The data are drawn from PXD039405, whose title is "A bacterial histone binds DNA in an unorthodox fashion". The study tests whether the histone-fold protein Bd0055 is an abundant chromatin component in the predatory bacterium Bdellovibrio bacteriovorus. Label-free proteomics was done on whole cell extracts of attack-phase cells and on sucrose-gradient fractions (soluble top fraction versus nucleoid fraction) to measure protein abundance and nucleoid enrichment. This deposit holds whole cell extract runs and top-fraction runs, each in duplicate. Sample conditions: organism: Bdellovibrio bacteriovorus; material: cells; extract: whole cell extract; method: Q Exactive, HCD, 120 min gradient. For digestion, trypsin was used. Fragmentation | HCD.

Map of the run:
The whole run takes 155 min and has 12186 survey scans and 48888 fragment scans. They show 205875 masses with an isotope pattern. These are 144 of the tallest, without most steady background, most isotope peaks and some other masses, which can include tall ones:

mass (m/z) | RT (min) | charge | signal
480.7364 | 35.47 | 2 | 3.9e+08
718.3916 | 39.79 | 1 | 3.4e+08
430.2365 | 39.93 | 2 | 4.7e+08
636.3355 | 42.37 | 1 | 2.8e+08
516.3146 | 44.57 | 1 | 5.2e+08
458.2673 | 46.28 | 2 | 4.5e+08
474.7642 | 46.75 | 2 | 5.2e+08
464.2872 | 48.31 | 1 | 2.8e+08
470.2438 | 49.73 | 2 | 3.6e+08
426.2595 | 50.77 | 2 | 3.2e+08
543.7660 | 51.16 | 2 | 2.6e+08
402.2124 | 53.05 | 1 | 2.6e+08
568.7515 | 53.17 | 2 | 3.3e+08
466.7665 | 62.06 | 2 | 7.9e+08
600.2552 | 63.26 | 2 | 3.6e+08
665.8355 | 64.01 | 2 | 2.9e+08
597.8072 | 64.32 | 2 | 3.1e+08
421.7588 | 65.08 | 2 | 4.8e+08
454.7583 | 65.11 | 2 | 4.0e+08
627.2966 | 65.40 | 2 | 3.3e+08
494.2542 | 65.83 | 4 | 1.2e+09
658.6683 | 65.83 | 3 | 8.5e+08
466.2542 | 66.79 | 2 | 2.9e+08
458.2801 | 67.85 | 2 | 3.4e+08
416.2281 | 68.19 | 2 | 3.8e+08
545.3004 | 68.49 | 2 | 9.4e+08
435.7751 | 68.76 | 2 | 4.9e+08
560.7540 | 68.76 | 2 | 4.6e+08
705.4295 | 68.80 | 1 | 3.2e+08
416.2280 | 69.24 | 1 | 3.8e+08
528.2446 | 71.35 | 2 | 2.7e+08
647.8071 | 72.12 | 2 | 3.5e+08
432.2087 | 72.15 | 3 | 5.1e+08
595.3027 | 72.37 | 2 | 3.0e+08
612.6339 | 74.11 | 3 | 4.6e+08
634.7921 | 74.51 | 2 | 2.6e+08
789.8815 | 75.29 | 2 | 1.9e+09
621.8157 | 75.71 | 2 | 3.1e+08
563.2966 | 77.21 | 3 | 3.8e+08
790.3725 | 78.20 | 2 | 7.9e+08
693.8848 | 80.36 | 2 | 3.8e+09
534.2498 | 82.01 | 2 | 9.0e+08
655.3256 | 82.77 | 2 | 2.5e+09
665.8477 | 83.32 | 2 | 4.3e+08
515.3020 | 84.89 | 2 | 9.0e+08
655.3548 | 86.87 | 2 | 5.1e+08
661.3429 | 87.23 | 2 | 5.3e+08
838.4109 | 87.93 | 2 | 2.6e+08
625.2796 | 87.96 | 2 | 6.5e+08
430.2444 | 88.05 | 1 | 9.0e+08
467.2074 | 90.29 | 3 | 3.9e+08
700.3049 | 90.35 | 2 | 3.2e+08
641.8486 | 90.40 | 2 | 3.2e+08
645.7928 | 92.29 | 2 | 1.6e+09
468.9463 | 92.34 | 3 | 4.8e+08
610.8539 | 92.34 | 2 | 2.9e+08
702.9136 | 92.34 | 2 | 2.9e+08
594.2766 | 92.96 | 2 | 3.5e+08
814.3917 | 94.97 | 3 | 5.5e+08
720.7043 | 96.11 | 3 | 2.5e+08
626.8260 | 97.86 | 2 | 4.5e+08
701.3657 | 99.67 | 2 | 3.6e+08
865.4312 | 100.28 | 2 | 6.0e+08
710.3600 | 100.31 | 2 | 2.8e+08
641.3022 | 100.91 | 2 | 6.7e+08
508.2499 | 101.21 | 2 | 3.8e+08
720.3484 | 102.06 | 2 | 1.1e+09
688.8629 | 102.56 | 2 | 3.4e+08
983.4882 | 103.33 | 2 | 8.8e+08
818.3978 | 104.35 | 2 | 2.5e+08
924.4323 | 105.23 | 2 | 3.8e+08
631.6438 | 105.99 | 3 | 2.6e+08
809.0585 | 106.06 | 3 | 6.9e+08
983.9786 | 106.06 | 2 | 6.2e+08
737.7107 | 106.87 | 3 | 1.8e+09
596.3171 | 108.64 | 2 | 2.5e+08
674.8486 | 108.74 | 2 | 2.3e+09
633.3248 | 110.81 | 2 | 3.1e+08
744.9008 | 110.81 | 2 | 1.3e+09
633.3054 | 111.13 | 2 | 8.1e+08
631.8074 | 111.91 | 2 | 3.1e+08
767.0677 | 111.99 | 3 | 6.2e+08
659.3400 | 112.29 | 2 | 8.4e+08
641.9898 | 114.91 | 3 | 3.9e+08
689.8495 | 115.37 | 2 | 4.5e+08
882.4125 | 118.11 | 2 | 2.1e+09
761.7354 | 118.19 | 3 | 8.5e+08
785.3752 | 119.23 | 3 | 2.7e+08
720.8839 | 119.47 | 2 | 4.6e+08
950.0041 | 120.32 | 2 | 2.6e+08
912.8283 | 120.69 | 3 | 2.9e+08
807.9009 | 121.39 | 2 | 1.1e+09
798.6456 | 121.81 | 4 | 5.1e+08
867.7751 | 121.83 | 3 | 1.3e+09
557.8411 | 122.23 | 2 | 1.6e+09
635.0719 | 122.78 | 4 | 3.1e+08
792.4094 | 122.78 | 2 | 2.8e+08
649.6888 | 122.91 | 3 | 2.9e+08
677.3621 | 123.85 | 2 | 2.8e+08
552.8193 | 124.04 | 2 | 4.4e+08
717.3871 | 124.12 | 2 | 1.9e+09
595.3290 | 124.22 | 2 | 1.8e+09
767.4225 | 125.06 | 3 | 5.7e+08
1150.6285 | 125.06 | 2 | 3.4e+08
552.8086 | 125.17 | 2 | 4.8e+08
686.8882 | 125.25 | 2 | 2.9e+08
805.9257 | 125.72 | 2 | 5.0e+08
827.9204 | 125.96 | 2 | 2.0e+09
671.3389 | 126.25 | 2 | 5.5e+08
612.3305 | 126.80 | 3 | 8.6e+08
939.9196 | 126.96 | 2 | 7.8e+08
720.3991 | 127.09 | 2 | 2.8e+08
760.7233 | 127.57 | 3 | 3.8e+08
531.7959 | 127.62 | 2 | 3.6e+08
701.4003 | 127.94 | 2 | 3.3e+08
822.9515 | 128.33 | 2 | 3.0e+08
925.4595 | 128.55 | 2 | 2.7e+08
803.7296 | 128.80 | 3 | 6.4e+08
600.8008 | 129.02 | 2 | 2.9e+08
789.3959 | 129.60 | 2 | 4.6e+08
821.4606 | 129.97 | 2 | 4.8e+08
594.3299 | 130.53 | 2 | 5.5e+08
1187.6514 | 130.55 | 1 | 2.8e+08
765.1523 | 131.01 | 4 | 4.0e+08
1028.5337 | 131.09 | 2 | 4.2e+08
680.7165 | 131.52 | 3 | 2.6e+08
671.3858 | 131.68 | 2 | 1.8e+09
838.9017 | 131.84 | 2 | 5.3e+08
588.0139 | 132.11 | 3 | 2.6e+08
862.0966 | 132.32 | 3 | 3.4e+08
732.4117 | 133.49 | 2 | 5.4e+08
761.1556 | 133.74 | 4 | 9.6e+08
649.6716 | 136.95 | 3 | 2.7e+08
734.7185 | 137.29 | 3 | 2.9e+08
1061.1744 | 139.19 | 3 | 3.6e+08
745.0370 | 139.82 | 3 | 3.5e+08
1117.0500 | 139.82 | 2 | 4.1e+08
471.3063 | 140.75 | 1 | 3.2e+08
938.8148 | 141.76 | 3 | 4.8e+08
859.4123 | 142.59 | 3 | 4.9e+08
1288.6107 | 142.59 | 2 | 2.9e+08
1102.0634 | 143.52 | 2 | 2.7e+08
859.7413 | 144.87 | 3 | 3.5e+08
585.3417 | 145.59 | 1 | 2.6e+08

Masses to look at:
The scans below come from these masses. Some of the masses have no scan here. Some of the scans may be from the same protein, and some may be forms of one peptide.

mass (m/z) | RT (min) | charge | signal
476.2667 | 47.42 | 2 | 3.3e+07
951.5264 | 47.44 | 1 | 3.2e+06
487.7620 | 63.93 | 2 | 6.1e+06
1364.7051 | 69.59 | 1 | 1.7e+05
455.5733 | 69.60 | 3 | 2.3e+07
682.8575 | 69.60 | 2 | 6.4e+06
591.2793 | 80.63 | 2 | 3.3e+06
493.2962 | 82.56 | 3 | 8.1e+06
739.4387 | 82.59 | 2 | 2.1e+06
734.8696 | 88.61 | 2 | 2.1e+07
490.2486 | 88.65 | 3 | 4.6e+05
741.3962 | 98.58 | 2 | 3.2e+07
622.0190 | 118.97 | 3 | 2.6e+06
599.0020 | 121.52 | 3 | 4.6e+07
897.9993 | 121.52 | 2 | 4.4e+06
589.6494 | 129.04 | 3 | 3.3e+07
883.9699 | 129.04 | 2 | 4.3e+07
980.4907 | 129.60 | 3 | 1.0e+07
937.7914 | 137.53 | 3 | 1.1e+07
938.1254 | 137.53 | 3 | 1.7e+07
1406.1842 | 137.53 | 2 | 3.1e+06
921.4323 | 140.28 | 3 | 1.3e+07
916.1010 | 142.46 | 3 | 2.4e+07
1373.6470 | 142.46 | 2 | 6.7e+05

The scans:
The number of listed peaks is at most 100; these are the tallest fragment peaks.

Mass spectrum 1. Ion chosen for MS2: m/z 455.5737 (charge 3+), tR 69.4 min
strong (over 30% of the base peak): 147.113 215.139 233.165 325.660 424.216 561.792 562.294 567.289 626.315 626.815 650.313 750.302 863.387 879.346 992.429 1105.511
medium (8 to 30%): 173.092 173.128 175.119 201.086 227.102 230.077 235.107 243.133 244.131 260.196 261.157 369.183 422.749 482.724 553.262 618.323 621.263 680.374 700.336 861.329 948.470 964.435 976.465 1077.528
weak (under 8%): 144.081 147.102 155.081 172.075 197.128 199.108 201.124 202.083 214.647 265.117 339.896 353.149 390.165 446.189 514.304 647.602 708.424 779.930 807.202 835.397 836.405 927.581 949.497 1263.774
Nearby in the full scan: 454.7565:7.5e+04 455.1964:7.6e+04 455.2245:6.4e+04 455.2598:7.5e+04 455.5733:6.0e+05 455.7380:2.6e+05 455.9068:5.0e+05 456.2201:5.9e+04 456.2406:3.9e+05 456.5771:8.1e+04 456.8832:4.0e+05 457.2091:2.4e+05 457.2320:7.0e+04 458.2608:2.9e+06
Annotated peaks: 147.113 is y1, 260.196 is y2, 422.749 is y7^2, 561.792 is y9^2, 626.315 is y10^2, 243.133 is b2, 863.387 is b7, 992.429 is b8, 1105.511 is b9, 553.262 is b9^2, 215.139 is a2, 835.397 is a7, 964.435 is a8, 562.294 is y9^2+i, 626.815 is y10^2+i, 836.405 is a7+i
ID: IEYDRGEELIK [99%]
From: Transcriptional regulator (LysR family) (lysR, Q6MNZ2)

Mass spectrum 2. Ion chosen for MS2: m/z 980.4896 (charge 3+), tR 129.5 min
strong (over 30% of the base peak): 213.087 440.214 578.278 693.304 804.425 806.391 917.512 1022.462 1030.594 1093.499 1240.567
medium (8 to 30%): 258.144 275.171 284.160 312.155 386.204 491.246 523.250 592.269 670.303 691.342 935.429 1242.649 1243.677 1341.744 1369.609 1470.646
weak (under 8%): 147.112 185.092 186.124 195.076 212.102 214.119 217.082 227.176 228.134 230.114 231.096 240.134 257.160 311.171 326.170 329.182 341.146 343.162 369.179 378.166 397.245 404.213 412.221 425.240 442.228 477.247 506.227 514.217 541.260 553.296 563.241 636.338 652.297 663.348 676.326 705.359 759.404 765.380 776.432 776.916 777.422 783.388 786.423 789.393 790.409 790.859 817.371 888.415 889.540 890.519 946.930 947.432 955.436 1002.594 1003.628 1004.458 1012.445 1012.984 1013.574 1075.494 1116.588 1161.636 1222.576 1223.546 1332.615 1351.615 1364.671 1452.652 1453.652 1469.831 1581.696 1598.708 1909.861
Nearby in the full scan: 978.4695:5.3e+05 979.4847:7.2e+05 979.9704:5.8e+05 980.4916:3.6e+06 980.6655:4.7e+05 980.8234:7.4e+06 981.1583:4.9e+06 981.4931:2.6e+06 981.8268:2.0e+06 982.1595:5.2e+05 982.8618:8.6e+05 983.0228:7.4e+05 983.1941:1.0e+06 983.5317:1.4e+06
Annotated peaks: 147.112 is y1, 275.171 is y2, 404.213 is y3, 491.246 is y4, 578.278 is y5, 693.304 is y6, 806.391 is y7, 935.429 is y8, 1022.462 is y9, 1093.499 is y10, 1240.567 is y11, 1369.609 is y12, 1470.646 is y13, 1598.708 is y14, 1909.861 is y17, 955.436 is y17^2, 186.124 is b2, 477.247 is b4, 592.269 is b5, 691.342 is b6, 804.425 is b7, 917.512 is b8, 1030.594 is b9, 1341.744 is b12, 257.160 is y2-H2O, 258.144 is y2-NH3, 386.204 is y3-H2O, 1004.458 is y9-H2O, 1075.494 is y10-H2O, 1223.546 is y11-NH3, 1452.652 is y13-H2O, 1581.696 is y14-NH3, 790.859 is y14-H2O^2, 946.930 is y17-NH3^2, 1013.574 is b9-NH3, 776.916 is b14-H2O^2, 663.348 is a6, 776.432 is a7, 1002.594 is a9, 185.092 is PD-CO internal, 212.102 is QT-H2O internal, 213.087 is PD internal, 217.082 is SE internal, 227.176 is LI internal, 228.134 is VQ internal, 230.114 is QT internal, 231.096 is TE internal, 311.171 is VQT-H2O internal, 312.155 is PDV internal, 326.170 is LPD internal, 329.182 is VQT internal, 343.162 is DVQ internal, 378.166 is YDV internal, 425.240 is LPDV internal, 440.214 is PDVQ internal, 506.227 is QYDV internal, 541.260 is PDVQT internal, 670.303 is PDVQTE internal, 777.422 is b14-H2O^2+i, 1453.652 is y13-H2O+i
ID: KGQYDVLILPDVQTEFASELDSSEQK [99%]
From: Transcriptional regulator (LysR family) (lysR, Q6MNZ2)

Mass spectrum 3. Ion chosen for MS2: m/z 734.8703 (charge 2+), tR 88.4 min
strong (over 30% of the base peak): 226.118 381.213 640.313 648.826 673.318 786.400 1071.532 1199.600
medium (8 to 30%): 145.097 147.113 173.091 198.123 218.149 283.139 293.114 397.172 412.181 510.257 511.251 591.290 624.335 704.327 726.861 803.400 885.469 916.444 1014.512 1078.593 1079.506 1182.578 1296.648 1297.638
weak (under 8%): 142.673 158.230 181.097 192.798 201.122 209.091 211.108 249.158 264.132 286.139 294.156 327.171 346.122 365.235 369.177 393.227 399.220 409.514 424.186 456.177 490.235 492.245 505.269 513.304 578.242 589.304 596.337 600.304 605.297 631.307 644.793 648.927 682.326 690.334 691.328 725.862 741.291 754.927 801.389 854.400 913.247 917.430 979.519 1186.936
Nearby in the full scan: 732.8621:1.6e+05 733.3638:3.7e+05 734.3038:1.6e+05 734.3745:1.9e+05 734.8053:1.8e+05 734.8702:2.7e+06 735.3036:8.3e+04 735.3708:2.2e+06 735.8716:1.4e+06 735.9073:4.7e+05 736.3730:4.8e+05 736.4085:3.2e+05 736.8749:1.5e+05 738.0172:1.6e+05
Annotated peaks: 147.113 is y1, 218.149 is y2, 381.213 is y3, 510.257 is y4, 673.318 is y5, 786.400 is y6, 885.469 is y7, 1014.512 is y8, 1071.532 is y9, 1199.600 is y10, 600.304 is y10^2, 1296.648 is y11, 648.826 is y11^2, 173.091 is b2, 201.122 is y2-NH3, 492.245 is y4-H2O, 1182.578 is y10-NH3, 591.290 is y10-H2O^2, 640.313 is y11-NH3^2, 145.097 is a2, 725.862 is precursor-H2O^2, 198.123 is PQ-CO internal, 226.118 is PQ internal, 283.139 is PQG internal, 286.139 is GEV internal, 293.114 is YE internal, 399.220 is GEVL internal, 412.181 is PQGE internal, 456.177 is YEY internal, 505.269 is EVLY internal, 511.251 is PQGEV internal, 624.335 is PQGEVL internal
ID: ATPQGEVLYEYAK [99%]
From: Transcriptional regulator (LysR family) (lysR, Q6MNZ2)

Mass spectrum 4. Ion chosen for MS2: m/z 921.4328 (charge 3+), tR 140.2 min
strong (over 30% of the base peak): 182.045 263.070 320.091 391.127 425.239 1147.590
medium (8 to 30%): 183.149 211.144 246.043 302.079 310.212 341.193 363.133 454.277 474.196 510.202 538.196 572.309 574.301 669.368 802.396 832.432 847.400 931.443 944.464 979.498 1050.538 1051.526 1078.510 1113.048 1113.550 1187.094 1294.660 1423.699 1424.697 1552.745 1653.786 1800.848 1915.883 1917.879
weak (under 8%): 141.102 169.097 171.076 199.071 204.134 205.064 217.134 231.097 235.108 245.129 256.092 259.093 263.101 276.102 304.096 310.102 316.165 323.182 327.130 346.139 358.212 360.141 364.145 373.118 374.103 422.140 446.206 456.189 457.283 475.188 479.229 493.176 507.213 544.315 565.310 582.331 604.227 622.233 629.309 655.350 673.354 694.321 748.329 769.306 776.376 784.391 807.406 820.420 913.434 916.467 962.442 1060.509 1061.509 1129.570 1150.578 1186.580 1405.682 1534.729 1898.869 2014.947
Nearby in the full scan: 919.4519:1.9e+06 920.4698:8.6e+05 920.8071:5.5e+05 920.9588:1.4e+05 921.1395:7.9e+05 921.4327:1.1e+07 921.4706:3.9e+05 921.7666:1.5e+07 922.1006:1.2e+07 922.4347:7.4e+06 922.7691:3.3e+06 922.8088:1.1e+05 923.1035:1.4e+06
Annotated peaks: 204.134 is y2, 341.193 is y3, 454.277 is y4, 582.331 is y5, 669.368 is y6, 832.432 is y7, 979.498 is y8, 1050.538 is y9, 1147.590 is y10, 574.301 is y10^2, 1294.660 is y11, 1423.699 is y12, 1552.745 is y13, 1653.786 is y14, 1800.848 is y15, 1915.883 is y16, 2014.947 is y17, 1113.048 is y19^2, 1186.580 is y20^2, 263.070 is b2, 320.091 is b3, 391.127 is b4, 538.196 is b5, 748.329 is b7, 847.400 is b8, 323.182 is y3-H2O, 565.310 is y5-NH3, 1129.570 is y10-H2O, 1405.682 is y12-H2O, 1534.729 is y13-H2O, 1898.869 is y16-NH3, 199.071 is b2-CH4SO, 256.092 is b3-CH4SO, 302.079 is b3-H2O, 327.130 is b4-CH4SO, 373.118 is b4-H2O, 474.196 is b5-CH4SO, 363.133 is a4, 510.202 is a5, 141.102 is PA-CO internal, 169.097 is PA internal, 183.149 is PL-CO internal, 205.064 is M(+15.99)G internal, 211.144 is PL internal, 217.134 is FP-CO internal, 231.097 is TE internal, 235.108 is DF-CO internal, 245.129 is FP internal, 259.093 is EE internal, 263.101 is DF internal, 276.102 is M(+15.99)GA internal, 310.212 is PLV internal, 316.165 is AFP internal, 358.212 is FPL internal, 360.141 is TEE internal, 425.239 is PLVD internal, 457.283 is FPLV internal, 479.229 is PAFY internal, 572.309 is PLVDF internal, 673.354 is PLVDFT internal, 694.321 is PAFYSQ internal, 1113.550 is y19^2+i, 1424.697 is y12+i
ID: DM(+15.99)GAFPLVDFTEEFPAFYSQLHGK [99%]
From: Transcriptional regulator (LysR family) (lysR, Q6MNZ2)

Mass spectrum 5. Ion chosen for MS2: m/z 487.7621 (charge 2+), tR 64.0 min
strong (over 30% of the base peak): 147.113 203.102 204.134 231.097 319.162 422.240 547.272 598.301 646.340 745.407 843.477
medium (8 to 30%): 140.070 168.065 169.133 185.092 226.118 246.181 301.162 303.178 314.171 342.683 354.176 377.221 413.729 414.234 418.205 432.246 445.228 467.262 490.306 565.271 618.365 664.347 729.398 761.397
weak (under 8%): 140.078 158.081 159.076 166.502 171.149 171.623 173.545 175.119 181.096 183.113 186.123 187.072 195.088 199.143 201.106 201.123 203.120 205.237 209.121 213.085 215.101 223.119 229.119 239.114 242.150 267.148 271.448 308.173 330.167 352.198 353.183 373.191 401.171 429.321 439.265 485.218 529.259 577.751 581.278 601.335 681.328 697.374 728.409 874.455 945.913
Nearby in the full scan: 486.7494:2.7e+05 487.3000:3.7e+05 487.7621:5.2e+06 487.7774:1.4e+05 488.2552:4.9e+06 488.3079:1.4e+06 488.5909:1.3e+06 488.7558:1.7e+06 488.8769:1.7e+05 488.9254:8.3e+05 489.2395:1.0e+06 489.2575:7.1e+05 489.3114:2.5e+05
Annotated peaks: 147.113 is y1, 246.181 is y2, 377.221 is y3, 490.306 is y4, 618.365 is y5, 843.477 is y7, 422.240 is y7^2, 485.218 is b4, 598.301 is b5, 601.335 is y5-NH3, 729.398 is y6-NH3, 413.729 is y7-NH3^2, 581.278 is b5-NH3, 201.106 is a2, 354.176 is PQQ internal, 373.191 is QIM internal, 467.262 is PQQI internal, 697.374 is PQQIMV internal
ID: MPQQIMVK [99%]
From: Transcriptional regulator (LysR family) (lysR, Q6MNZ2)
Apparently also in the isolation window: TEVVDIDGK (2+, m/z 488.25): 204.134 is y2, 231.097 is b2, 319.162 is y3, 330.167 is b3, 432.246 is y4, 547.272 is y5, 646.340 is y6, 745.407 is y7, 874.455 is y8

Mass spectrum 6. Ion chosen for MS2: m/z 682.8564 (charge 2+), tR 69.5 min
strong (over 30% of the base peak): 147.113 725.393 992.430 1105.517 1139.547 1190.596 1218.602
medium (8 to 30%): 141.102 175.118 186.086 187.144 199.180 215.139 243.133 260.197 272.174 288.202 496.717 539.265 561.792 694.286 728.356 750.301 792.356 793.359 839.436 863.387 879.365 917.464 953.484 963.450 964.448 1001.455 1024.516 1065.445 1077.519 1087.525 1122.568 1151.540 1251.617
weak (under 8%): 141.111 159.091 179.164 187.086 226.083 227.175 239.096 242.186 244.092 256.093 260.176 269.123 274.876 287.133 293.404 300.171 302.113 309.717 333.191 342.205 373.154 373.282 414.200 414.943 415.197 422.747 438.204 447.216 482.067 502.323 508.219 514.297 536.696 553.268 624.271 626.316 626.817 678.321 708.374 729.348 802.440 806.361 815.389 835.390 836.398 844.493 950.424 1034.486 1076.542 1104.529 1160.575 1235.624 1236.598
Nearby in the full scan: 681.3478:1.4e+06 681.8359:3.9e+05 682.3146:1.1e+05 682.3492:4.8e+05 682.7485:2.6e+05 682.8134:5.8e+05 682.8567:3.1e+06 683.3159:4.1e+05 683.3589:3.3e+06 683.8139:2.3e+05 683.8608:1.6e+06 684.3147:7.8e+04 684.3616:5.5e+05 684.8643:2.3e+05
The same neutral mass as scan 1, in a different charge state and at about the same time. Shared peaks include that scan's b8, b9, b9^2, y1, y2, y7^2, y9^2 and y10^2.
Annotated peaks: 147.113 is y1, 260.197 is y2, 373.282 is y3, 502.323 is y4, 844.493 is y7, 422.747 is y7^2, 1122.568 is y9, 561.792 is y9^2, 1251.617 is y10, 626.316 is y10^2, 243.133 is b2, 863.387 is b7, 992.430 is b8, 496.717 is b8^2, 1105.517 is b9, 553.268 is b9^2, 1218.602 is b10, 242.186 is y2-H2O, 215.139 is a2, 835.390 is a7, 1077.519 is a9, 1190.596 is a10, 199.180 is LI-CO internal, 227.175 is LI internal, 626.817 is y10^2+i
ID: IEYDRGEELIK [99%]
From: Transcriptional regulator (LysR family) (lysR, Q6MNZ2)

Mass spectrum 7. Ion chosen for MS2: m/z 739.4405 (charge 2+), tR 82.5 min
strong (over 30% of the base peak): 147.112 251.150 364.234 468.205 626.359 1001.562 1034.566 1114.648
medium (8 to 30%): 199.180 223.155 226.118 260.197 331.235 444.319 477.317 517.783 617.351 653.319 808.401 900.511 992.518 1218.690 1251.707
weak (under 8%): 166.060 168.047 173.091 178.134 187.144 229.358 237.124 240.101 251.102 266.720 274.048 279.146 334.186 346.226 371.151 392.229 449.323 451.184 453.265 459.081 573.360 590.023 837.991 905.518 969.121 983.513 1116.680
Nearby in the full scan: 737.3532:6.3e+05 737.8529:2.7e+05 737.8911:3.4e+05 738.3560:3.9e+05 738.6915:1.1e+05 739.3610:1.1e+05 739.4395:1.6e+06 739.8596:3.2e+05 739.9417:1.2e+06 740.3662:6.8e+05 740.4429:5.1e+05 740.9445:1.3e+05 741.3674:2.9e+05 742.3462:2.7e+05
Annotated peaks: 147.112 is y1, 260.197 is y2, 331.235 is y3, 444.319 is y4, 573.360 is y5, 900.511 is y8, 1001.562 is y9, 1114.648 is y10, 1251.707 is y11, 626.359 is y11^2, 364.234 is b3, 477.317 is b4, 905.518 is b8, 453.265 is b8^2, 1034.566 is b9, 517.783 is b9^2, 1218.690 is b11, 617.351 is y11-H2O^2, 346.226 is b3-H2O, 199.180 is a2, 449.323 is a4, 223.155 is IH-CO internal, 251.150 is IH internal
ID: IIHLTQQAEIAIK [99%]
From: Transcriptional regulator (LysR family) (lysR, Q6MNZ2)

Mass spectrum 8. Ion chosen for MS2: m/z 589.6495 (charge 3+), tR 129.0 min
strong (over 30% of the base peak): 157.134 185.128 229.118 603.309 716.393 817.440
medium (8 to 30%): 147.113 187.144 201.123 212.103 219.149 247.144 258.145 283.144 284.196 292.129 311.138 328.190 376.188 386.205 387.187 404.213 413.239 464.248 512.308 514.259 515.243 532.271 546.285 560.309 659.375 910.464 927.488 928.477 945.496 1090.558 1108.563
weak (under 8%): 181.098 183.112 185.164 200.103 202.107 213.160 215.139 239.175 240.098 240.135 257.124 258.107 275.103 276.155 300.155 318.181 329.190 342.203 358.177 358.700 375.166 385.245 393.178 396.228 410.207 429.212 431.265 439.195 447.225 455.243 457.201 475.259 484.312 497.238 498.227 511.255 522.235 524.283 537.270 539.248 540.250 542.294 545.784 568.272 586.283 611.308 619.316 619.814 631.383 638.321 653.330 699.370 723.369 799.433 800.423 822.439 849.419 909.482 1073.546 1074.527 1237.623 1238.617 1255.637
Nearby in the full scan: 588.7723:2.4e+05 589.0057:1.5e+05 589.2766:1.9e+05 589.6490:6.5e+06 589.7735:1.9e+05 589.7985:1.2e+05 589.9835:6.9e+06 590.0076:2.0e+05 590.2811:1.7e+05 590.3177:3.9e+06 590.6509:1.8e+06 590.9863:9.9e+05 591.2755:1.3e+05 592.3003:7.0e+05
Annotated peaks: 147.113 is y1, 276.155 is y2, 404.213 is y3, 532.271 is y4, 603.309 is y5, 716.393 is y6, 358.700 is y6^2, 817.440 is y7, 945.496 is y8, 1108.563 is y9, 1255.637 is y10, 185.128 is b2, 284.196 is b3, 413.239 is b4, 512.308 is b5, 659.375 is b6, 822.439 is b7, 258.145 is y2-H2O, 386.205 is y3-H2O, 387.187 is y3-NH3, 514.259 is y4-H2O, 515.243 is y4-NH3, 586.283 is y5-NH3, 699.370 is y6-NH3, 799.433 is y7-H2O, 927.488 is y8-H2O, 928.477 is y8-NH3, 464.248 is y8-H2O^2, 1090.558 is y9-H2O, 545.784 is y9-H2O^2, 1237.623 is y10-H2O, 619.316 is y10-H2O^2, 157.134 is a2, 385.245 is a4, 484.312 is a5, 631.383 is a6, 185.164 is LV-CO internal, 187.144 is TL-CO internal, 200.103 is AQ internal, 201.123 is VE-CO internal, 213.160 is LV internal, 215.139 is TL internal, 219.149 is VF-CO internal, 229.118 is VE internal, 240.098 is QE-H2O internal, 247.144 is VF internal, 257.124 is QQ internal, 258.107 is QE internal, 283.144 is FY-CO internal, 292.129 is YQ internal, 311.138 is FY internal, 342.203 is LVE internal, 358.177 is EVF-H2O internal, 375.166 is YQT-H2O internal, 376.188 is EVF internal, 393.178 is YQT internal, 410.207 is VFY internal, 439.195 is FYQ internal, 457.201 is AQQE internal, 539.248 is EVFY internal, 619.814 is y10-H2O^2+i, 1238.617 is y10-H2O+i
ID: ALVEVFYQTLAQQEK [99%]
From: Transcriptional regulator (LysR family) (lysR, Q6MNZ2)

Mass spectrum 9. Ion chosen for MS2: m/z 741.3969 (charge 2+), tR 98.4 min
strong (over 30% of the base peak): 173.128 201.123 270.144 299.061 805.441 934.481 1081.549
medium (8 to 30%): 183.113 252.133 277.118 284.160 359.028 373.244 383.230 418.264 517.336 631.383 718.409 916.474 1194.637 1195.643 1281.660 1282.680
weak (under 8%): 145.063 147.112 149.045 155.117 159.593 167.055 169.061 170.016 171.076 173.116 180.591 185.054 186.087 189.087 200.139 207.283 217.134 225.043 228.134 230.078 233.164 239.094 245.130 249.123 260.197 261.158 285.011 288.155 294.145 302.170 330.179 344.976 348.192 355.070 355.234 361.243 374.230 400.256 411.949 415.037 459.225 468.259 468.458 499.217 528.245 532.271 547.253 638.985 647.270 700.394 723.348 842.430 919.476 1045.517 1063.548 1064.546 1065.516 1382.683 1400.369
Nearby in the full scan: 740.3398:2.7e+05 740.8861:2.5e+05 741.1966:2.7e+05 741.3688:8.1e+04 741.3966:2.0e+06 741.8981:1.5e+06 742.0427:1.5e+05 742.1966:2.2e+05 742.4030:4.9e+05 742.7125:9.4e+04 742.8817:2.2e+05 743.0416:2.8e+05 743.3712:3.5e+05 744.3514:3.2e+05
Annotated peaks: 147.112 is y1, 260.197 is y2, 361.243 is y3, 418.264 is y4, 517.336 is y5, 631.383 is y6, 718.409 is y7, 805.441 is y8, 934.481 is y9, 1081.549 is y10, 1194.637 is y11, 1281.660 is y12, 201.123 is b2, 288.155 is b3, 400.256 is y4-H2O, 700.394 is y7-H2O, 916.474 is y9-H2O, 459.225 is y9-NH3^2, 1063.548 is y10-H2O, 532.271 is y10-H2O^2, 183.113 is b2-H2O, 270.144 is b3-H2O, 383.230 is b4-H2O, 173.128 is a2, 171.076 is TS-H2O internal, 189.087 is TS internal, 233.164 is IF-CO internal, 249.123 is FE-CO internal, 261.158 is IF internal, 277.118 is FE internal, 284.160 is TSI-H2O internal, 302.170 is TSI internal, 330.179 is SIF-H2O internal, 348.192 is SIF internal, 1064.546 is y10-H2O+i, 1195.643 is y11+i
ID: VTSIFESSNVGTLK [99%]
From: Transcriptional regulator (LysR family) (lysR, Q6MNZ2)

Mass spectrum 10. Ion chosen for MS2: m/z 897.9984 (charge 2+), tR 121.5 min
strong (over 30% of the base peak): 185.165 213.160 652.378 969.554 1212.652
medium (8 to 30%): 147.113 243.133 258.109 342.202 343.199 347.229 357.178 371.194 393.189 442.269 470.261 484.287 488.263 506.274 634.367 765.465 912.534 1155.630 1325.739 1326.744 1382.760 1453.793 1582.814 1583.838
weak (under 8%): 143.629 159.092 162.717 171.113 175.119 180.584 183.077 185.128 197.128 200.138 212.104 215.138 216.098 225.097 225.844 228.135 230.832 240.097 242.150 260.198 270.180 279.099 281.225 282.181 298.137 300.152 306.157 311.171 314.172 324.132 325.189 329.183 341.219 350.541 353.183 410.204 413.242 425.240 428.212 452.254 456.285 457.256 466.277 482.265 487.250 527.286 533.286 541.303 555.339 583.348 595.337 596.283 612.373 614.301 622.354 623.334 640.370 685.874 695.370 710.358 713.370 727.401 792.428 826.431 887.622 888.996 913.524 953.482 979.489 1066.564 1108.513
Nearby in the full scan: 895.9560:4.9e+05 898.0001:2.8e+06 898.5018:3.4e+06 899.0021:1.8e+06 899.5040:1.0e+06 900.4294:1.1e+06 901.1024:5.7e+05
Annotated peaks: 147.113 is y1, 260.198 is y2, 347.229 is y3, 484.287 is y4, 652.378 is y6, 765.465 is y7, 912.534 is y8, 969.554 is y9, 1155.630 is y10, 1212.652 is y11, 1325.739 is y12, 1382.760 is y13, 1453.793 is y14, 727.401 is y14^2, 213.160 is b2, 342.202 is b3, 413.242 is b4, 470.261 is b5, 583.348 is b6, 640.370 is b7, 466.277 is y4-H2O, 634.367 is y6-H2O, 452.254 is b5-H2O, 622.354 is b7-H2O, 185.165 is a2, 442.269 is a5, 612.373 is a7, 888.996 is precursor-H2O^2, 171.113 is GL internal, 215.138 is IE-CO internal, 225.097 is HS internal, 228.135 is GLG internal, 240.097 is EAG-H2O internal, 242.150 is AGL internal, 243.133 is IE internal, 258.109 is EAG internal, 282.181 is LPA internal, 306.157 is PAH internal, 314.172 is IEA internal, 371.194 is IEAG internal, 393.189 is PAHS internal, 506.274 is PAHSI internal, 159.092 is imm W, 1326.744 is y12+i
ID: VIEAGLGWGFLPAHSIK [99%]
From: Transcriptional regulator (LysR family) (lysR, Q6MNZ2)

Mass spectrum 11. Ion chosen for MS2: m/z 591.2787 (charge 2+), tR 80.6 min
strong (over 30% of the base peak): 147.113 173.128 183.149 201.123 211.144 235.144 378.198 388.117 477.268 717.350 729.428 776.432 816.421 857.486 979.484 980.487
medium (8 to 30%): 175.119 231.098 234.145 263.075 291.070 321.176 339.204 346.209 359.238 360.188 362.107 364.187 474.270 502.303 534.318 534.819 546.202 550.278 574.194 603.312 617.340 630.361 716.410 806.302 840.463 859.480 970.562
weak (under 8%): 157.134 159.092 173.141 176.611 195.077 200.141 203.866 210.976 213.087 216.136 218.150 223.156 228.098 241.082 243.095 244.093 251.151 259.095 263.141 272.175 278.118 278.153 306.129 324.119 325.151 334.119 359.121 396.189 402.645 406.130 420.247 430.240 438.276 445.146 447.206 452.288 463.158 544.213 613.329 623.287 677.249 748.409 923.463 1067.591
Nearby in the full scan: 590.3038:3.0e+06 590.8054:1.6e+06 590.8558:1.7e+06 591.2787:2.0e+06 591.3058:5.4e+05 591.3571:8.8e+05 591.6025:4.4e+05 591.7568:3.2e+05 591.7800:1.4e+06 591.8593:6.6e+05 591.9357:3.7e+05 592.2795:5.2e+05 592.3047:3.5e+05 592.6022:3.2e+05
Annotated peaks: 147.113 is y1, 234.145 is y2, 321.176 is y3, 378.198 is y4, 477.268 is y5, 776.432 is y7, 923.463 is y8, 259.095 is b2, 406.130 is b3, 216.136 is y2-H2O, 360.188 is y4-H2O, 241.082 is b2-H2O, 388.117 is b3-H2O, 574.194 is b4-H2O, 231.098 is a2, 447.206 is M(+15.99)WL internal, 159.092 is imm W
ID: EEM(+15.99)WLVGSSK [99%]
From: Transcriptional regulator (LysR family) (lysR, Q6MNZ2)
Apparently also in the isolation window: SLYVNEDLAR (2+, m/z 590.30): 175.119 is y1, 201.123 is b2, 359.238 is y3, 364.187 is b3, 474.270 is y4, 603.312 is y5, 717.350 is y6, 816.421 is y7, 979.484 is y8

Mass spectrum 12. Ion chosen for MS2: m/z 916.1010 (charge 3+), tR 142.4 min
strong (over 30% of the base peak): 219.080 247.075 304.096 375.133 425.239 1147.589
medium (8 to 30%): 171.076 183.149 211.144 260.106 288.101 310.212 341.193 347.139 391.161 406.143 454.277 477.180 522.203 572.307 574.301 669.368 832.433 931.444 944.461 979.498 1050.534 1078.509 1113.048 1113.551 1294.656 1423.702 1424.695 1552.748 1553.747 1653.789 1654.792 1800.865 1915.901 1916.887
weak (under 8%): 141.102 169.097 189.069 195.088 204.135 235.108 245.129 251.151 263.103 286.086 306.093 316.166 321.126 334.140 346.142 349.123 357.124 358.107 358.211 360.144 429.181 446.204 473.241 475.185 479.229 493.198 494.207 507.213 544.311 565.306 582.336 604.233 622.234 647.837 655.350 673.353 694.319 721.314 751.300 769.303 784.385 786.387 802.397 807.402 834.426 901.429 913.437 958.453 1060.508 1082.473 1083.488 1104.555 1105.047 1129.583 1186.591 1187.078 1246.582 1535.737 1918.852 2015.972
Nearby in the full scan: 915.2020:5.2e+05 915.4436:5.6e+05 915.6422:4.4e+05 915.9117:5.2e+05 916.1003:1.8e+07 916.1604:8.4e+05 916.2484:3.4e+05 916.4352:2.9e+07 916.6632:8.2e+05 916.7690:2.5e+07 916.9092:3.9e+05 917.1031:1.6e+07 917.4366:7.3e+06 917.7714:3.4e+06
Relative to scan 4, this peptide measures about 16.00 Da lighter. The peaks in common include scan 4's y11, y12, y13, y14, y15, y16, y19^2 and y20^2. Moved by the same mass: that scan's b2 to 247.075, b3 to 304.096, b4 to 375.133, b5 to 522.203.
Annotated peaks: 204.135 is y2, 341.193 is y3, 454.277 is y4, 582.336 is y5, 669.368 is y6, 832.433 is y7, 979.498 is y8, 1050.534 is y9, 1147.589 is y10, 574.301 is y10^2, 1294.656 is y11, 647.837 is y11^2, 1423.702 is y12, 1552.748 is y13, 1653.789 is y14, 1800.865 is y15, 1915.901 is y16, 958.453 is y16^2, 1113.048 is y19^2, 1186.591 is y20^2, 247.075 is b2, 304.096 is b3, 375.133 is b4, 522.203 is b5, 565.306 is y5-NH3, 1129.583 is y10-H2O, 286.086 is b3-H2O, 357.124 is b4-H2O, 219.080 is a2, 347.139 is a4, 494.207 is a5, 141.102 is PA-CO internal, 169.097 is PA internal, 183.149 is PL-CO internal, 189.069 is MG internal, 195.088 is HG internal, 211.144 is PL internal, 235.108 is DF-CO internal, 245.129 is FP internal, 251.151 is LH internal, 260.106 is MGA internal, 263.103 is DF internal, 310.212 is PLV internal, 316.166 is AFP internal, 358.211 is FPL internal, 425.239 is PLVD internal, 479.229 is PAFY internal, 507.213 is FTEE internal, 572.307 is PLVDF internal, 673.353 is PLVDFT internal, 694.319 is PAFYSQ internal, 1113.551 is y19^2+i, 1424.695 is y12+i, 1553.747 is y13+i, 1654.792 is y14+i
ID: DMGAFPLVDFTEEFPAFYSQLHGK [99%]
From: Transcriptional regulator (LysR family) (lysR, Q6MNZ2)

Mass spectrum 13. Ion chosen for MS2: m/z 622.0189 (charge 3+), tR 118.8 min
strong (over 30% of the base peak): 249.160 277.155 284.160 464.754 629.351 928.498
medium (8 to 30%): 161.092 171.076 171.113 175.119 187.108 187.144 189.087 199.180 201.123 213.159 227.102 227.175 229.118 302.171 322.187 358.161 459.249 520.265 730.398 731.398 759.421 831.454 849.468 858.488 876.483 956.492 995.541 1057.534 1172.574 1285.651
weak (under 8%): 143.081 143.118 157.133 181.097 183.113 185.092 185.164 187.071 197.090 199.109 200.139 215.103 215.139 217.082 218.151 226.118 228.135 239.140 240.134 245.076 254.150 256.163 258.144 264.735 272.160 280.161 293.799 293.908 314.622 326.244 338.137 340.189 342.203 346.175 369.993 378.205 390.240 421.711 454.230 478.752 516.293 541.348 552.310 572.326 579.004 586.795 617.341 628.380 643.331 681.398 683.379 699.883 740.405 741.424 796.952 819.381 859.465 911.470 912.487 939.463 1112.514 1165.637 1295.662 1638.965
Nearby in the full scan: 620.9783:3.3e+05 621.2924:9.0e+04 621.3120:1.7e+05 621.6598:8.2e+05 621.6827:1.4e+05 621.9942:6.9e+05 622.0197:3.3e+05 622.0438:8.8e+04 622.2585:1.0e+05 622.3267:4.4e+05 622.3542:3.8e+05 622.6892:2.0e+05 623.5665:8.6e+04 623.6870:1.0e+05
Annotated peaks: 175.119 is y1, 541.348 is y5, 628.380 is y6, 759.421 is y7, 858.488 is y8, 995.541 is y9, 1165.637 is y11, 683.379 is y13^2, 740.405 is y14^2, 796.952 is y15^2, 171.113 is b2, 272.160 is b3, 731.398 is y14-H2O^2, 254.150 is b3-H2O, 681.398 is b7-H2O, 143.118 is a2
ID: IGTLNSLGLHVMSPIVGR [90%]
From: Transcriptional regulator (LysR family) (lysR, Q6MNZ2)
Apparently also in the isolation window: STLYILDEPTTGLHFR (3+, m/z 621.66): 189.087 is b2, 302.171 is b3, 322.187 is y2, 459.249 is y3, 572.326 is y4, 629.351 is y5, 730.398 is y6, 928.498 is y8, 1057.534 is y9, 1172.574 is y10, 1285.651 is y11

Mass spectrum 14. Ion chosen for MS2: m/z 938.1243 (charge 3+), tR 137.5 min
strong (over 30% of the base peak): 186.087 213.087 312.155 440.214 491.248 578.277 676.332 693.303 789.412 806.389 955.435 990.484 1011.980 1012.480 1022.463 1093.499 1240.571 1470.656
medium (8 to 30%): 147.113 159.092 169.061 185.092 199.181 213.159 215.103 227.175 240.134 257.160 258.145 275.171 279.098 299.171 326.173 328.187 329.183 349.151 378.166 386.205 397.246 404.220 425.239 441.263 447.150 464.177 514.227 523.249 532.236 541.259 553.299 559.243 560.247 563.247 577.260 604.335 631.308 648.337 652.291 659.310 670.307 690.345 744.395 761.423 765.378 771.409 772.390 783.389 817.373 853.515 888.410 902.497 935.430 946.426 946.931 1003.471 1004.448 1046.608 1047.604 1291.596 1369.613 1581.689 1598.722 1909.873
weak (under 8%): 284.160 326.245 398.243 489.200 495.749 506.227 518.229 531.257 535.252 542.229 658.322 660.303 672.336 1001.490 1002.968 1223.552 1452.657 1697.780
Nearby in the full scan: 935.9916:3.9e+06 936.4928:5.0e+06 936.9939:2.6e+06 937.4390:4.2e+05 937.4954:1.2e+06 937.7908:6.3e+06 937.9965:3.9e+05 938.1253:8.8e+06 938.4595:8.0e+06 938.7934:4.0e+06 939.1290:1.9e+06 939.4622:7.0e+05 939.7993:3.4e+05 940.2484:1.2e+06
Annotated peaks: 147.113 is y1, 275.171 is y2, 491.248 is y4, 578.277 is y5, 693.303 is y6, 806.389 is y7, 935.430 is y8, 1022.463 is y9, 1093.499 is y10, 1240.571 is y11, 1369.613 is y12, 1470.656 is y13, 1598.722 is y14, 1697.780 is y15, 1909.873 is y17, 955.435 is y17^2, 1011.980 is y18^2, 186.087 is b2, 349.151 is b3, 464.177 is b4, 563.247 is b5, 676.332 is b6, 789.412 is b7, 902.497 is b8, 257.160 is y2-H2O, 258.145 is y2-NH3, 386.205 is y3-H2O, 1004.448 is y9-H2O, 1223.552 is y11-NH3, 1452.657 is y13-H2O, 1581.689 is y14-NH3, 946.426 is y17-H2O^2, 946.931 is y17-NH3^2, 1002.968 is y18-H2O^2, 1003.471 is y18-NH3^2, 169.061 is b2-NH3, 447.150 is b4-NH3, 658.322 is b6-H2O, 659.310 is b6-NH3, 771.409 is b7-H2O, 772.390 is b7-NH3, 535.252 is a5, 648.337 is a6, 761.423 is a7, 185.092 is PD-CO internal, 199.181 is LI-CO internal, 213.087 is PD internal, 213.159 is VL internal, 215.103 is DV internal, 227.175 is LI internal, 279.098 is YD internal, 312.155 is PDV internal, 326.173 is LPD internal, 326.245 is VLI internal, 328.187 is DVL internal, 329.183 is VQT internal, 378.166 is YDV internal, 425.239 is LPDV internal, 440.214 is PDVQ internal, 506.227 is QYDV internal, 541.259 is PDVQT internal, 670.307 is PDVQTE internal, 1012.480 is y18^2+i
ID: GQYDVLILPDVQTEFASELDSSEQK via the M+1 peak [99%]
From: Transcriptional regulator (LysR family) (lysR, Q6MNZ2)

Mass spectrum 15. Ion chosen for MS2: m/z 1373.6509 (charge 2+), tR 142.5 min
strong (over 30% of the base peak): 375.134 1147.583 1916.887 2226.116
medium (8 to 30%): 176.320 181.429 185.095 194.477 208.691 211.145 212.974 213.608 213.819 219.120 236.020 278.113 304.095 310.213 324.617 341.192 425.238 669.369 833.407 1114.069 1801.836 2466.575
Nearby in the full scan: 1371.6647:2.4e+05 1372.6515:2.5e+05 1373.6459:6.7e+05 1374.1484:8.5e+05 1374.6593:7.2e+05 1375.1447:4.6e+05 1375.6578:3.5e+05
Same neutral mass as scan 12, at another charge and at about the same time. The peaks in common include that scan's b3, b4, y3, y6 and y10.
Annotated peaks: 341.192 is y3, 669.369 is y6, 1147.583 is y10, 304.095 is b3, 375.134 is b4, 310.213 is PLV internal, 425.238 is PLVD internal
ID: DMGAFPLVDFTEEFPAFYSQLHGK [60%]
From: Transcriptional regulator (LysR family) (lysR, Q6MNZ2), if the peptide is right

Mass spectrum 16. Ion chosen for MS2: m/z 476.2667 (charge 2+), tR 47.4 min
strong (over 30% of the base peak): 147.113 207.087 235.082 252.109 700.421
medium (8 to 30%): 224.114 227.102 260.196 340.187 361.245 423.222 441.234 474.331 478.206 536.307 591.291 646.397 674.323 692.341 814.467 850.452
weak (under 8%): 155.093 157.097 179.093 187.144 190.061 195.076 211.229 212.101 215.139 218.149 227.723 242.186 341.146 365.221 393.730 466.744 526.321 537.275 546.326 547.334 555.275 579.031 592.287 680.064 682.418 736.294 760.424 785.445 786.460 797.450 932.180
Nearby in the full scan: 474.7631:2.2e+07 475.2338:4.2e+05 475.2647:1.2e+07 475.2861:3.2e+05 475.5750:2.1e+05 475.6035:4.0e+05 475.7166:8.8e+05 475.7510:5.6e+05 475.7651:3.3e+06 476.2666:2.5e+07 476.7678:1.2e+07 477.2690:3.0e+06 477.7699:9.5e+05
Annotated peaks: 147.113 is y1, 260.196 is y2, 361.245 is y3, 474.331 is y4, 700.421 is y6, 814.467 is y7, 252.109 is b2, 478.206 is b4, 591.291 is b5, 692.341 is b6, 242.186 is y2-H2O, 682.418 is y6-H2O, 797.450 is y7-NH3, 235.082 is b2-NH3, 674.323 is b6-H2O, 224.114 is a2, 187.144 is LT-CO internal, 212.101 is NP internal, 215.139 is LT internal, 227.102 is PE internal, 340.187 is PEL internal, 341.146 is NPE internal, 441.234 is PELT internal
ID: HNPELTLK [99%]
From: Transcriptional regulator (LysR family) (lysR, Q6MNZ2)

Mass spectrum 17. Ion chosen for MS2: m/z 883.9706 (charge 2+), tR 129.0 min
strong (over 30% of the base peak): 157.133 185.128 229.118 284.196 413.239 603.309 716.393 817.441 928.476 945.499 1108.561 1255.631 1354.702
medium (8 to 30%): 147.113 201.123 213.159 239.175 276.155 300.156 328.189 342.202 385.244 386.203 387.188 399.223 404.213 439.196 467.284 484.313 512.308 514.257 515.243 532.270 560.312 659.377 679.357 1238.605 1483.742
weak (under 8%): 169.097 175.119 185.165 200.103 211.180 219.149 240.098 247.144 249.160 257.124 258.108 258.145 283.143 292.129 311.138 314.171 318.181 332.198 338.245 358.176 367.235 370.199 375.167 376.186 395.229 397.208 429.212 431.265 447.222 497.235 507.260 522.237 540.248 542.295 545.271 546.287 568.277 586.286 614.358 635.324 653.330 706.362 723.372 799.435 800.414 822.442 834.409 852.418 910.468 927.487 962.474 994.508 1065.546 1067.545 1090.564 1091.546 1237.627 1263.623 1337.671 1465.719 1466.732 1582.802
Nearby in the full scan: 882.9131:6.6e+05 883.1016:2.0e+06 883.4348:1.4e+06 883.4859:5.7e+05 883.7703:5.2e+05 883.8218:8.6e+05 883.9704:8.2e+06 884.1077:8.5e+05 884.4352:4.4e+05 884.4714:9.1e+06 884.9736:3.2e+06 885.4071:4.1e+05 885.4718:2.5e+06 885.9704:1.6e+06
Same neutral mass as scan 8, at another charge and at about the same time. Recurring here: scan 8's y3, y4, y5, y6, y7, y8, y9 and y10.
Annotated peaks: 147.113 is y1, 276.155 is y2, 404.213 is y3, 532.270 is y4, 603.309 is y5, 716.393 is y6, 817.441 is y7, 945.499 is y8, 1108.561 is y9, 1255.631 is y10, 1354.702 is y11, 1483.742 is y12, 1582.802 is y13, 185.128 is b2, 284.196 is b3, 413.239 is b4, 512.308 is b5, 659.377 is b6, 822.442 is b7, 258.145 is y2-H2O, 386.203 is y3-H2O, 387.188 is y3-NH3, 514.257 is y4-H2O, 515.243 is y4-NH3, 586.286 is y5-NH3, 799.435 is y7-H2O, 800.414 is y7-NH3, 927.487 is y8-H2O, 928.476 is y8-NH3, 1091.546 is y9-NH3, 1237.627 is y10-H2O, 1238.605 is y10-NH3, 1337.671 is y11-NH3, 1465.719 is y12-H2O, 395.229 is b4-H2O, 157.133 is a2, 385.244 is a4, 484.313 is a5, 185.165 is LV-CO internal, 200.103 is AQ internal, 201.123 is VE-CO internal, 213.159 is LV internal, 219.149 is VF-CO internal, 229.118 is VE internal, 240.098 is QE-H2O internal, 247.144 is VF internal, 257.124 is QQ internal, 258.108 is QE internal, 283.143 is FY-CO internal, 292.129 is YQ internal, 311.138 is FY internal, 328.189 is VEV internal, 342.202 is LVE internal, 358.176 is EVF-H2O internal, 376.186 is EVF internal, 439.196 is FYQ internal, 540.248 is FYQT internal, 1466.732 is y12-H2O+i
ID: ALVEVFYQTLAQQEK [99%]
From: Transcriptional regulator (LysR family) (lysR, Q6MNZ2)

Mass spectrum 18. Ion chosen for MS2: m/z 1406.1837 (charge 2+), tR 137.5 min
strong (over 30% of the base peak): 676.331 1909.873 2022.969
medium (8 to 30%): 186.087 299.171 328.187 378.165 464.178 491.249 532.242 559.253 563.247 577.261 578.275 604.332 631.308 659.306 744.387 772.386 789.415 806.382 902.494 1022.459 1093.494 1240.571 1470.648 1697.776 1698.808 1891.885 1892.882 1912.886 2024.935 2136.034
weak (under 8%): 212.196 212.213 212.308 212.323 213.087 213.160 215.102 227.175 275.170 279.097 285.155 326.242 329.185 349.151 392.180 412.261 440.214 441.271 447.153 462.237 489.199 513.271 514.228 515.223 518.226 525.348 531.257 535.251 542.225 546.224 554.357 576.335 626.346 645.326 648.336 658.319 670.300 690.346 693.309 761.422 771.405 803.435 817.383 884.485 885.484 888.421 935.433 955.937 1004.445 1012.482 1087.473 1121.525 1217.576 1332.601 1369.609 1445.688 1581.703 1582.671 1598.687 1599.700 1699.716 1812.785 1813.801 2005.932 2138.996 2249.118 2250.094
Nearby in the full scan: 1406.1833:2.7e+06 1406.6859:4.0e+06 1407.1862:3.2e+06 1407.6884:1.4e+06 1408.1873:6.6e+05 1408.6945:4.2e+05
Against scan 2, this peptide measures about 128.09 Da lighter. Recurring here: that scan's y8, y9, y10, y11, y12, y13, y14 and y17. Shifted by that mass: scan 2's b4 to 349.151 (b3 here), b5 to 464.178 (b4 here), b6 to 563.247 (b5 here), b7 to 676.331 (b6 here), b8 to 789.415 (b7 here).
Annotated peaks: 275.170 is y2, 491.249 is y4, 578.275 is y5, 693.309 is y6, 806.382 is y7, 935.433 is y8, 1022.459 is y9, 1093.494 is y10, 1240.571 is y11, 1369.609 is y12, 1470.648 is y13, 1598.687 is y14, 1697.776 is y15, 1812.785 is y16, 1909.873 is y17, 2022.969 is y18, 2136.034 is y19, 2249.118 is y20, 186.087 is b2, 349.151 is b3, 464.178 is b4, 563.247 is b5, 676.331 is b6, 789.415 is b7, 902.494 is b8, 1004.445 is y9-H2O, 1581.703 is y14-NH3, 1891.885 is y17-H2O, 2005.932 is y18-NH3, 447.153 is b4-NH3, 546.224 is b5-NH3, 658.319 is b6-H2O, 659.306 is b6-NH3, 771.405 is b7-H2O, 772.386 is b7-NH3, 884.485 is b8-H2O, 885.484 is b8-NH3, 535.251 is a5, 648.336 is a6, 761.422 is a7, 213.087 is PD internal, 213.160 is VL internal, 215.102 is DV internal, 227.175 is LI internal, 279.097 is YD internal, 326.242 is VLI internal, 328.187 is DVL internal, 378.165 is YDV internal, 440.214 is PDVQ internal, 441.271 is DVLI internal, 670.300 is PDVQTE internal, 1599.700 is y14+i, 1813.801 is y16+i, 1892.882 is y17-H2O+i
ID: GQYDVLILPDVQTEFASELDSSEQK [99%]
From: Transcriptional regulator (LysR family) (lysR, Q6MNZ2)

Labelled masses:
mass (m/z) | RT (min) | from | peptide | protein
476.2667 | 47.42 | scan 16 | HNPELTLK | lysR
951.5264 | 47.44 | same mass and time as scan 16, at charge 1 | HNPELTLK | lysR
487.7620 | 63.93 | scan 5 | MPQQIMVK | lysR
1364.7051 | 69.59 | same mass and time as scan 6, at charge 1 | IEYDRGEELIK | lysR
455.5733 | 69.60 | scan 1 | IEYDRGEELIK | lysR
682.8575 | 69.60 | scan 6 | IEYDRGEELIK | lysR
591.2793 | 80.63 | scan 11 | EEM(+15.99)WLVGSSK | lysR
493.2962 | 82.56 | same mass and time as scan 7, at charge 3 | IIHLTQQAEIAIK | lysR
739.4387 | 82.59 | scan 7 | IIHLTQQAEIAIK | lysR
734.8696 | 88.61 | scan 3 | ATPQGEVLYEYAK | lysR
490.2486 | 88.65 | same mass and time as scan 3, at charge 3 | ATPQGEVLYEYAK | lysR
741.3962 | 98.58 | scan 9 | VTSIFESSNVGTLK | lysR
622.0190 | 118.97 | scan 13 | IGTLNSLGLHVMSPIVGR | lysR
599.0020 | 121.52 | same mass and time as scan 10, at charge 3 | VIEAGLGWGFLPAHSIK | lysR
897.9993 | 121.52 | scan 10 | VIEAGLGWGFLPAHSIK | lysR
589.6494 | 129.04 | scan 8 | ALVEVFYQTLAQQEK | lysR
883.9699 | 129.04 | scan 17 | ALVEVFYQTLAQQEK | lysR
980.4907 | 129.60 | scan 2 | KGQYDVLILPDVQTEFASELDSSEQK | lysR
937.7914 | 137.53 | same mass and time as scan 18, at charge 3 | GQYDVLILPDVQTEFASELDSSEQK | lysR
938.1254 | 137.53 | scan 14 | GQYDVLILPDVQTEFASELDSSEQK via the M+1 peak | lysR
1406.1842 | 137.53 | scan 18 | GQYDVLILPDVQTEFASELDSSEQK | lysR
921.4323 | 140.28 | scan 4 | DM(+15.99)GAFPLVDFTEEFPAFYSQLHGK | lysR
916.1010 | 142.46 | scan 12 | DMGAFPLVDFTEEFPAFYSQLHGK | lysR
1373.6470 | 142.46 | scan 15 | DMGAFPLVDFTEEFPAFYSQLHGK (uncertain) | lysR, if the peptide is right

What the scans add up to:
- Scans 1, 2, 3, 4, 5, 6, 7, 8, 9, 10, 11, 12, 13, 14, 16, 17 and 18: 13 peptides of Transcriptional regulator (LysR family) (lysR, Q6MNZ2). These scans cover residues 13-25, 27-39, 51-68, 72-90, 94-119, 124-133, 137-168, 176-189, 191-207 and 241-255 of its 256 residues. Scan 15 may belong here too.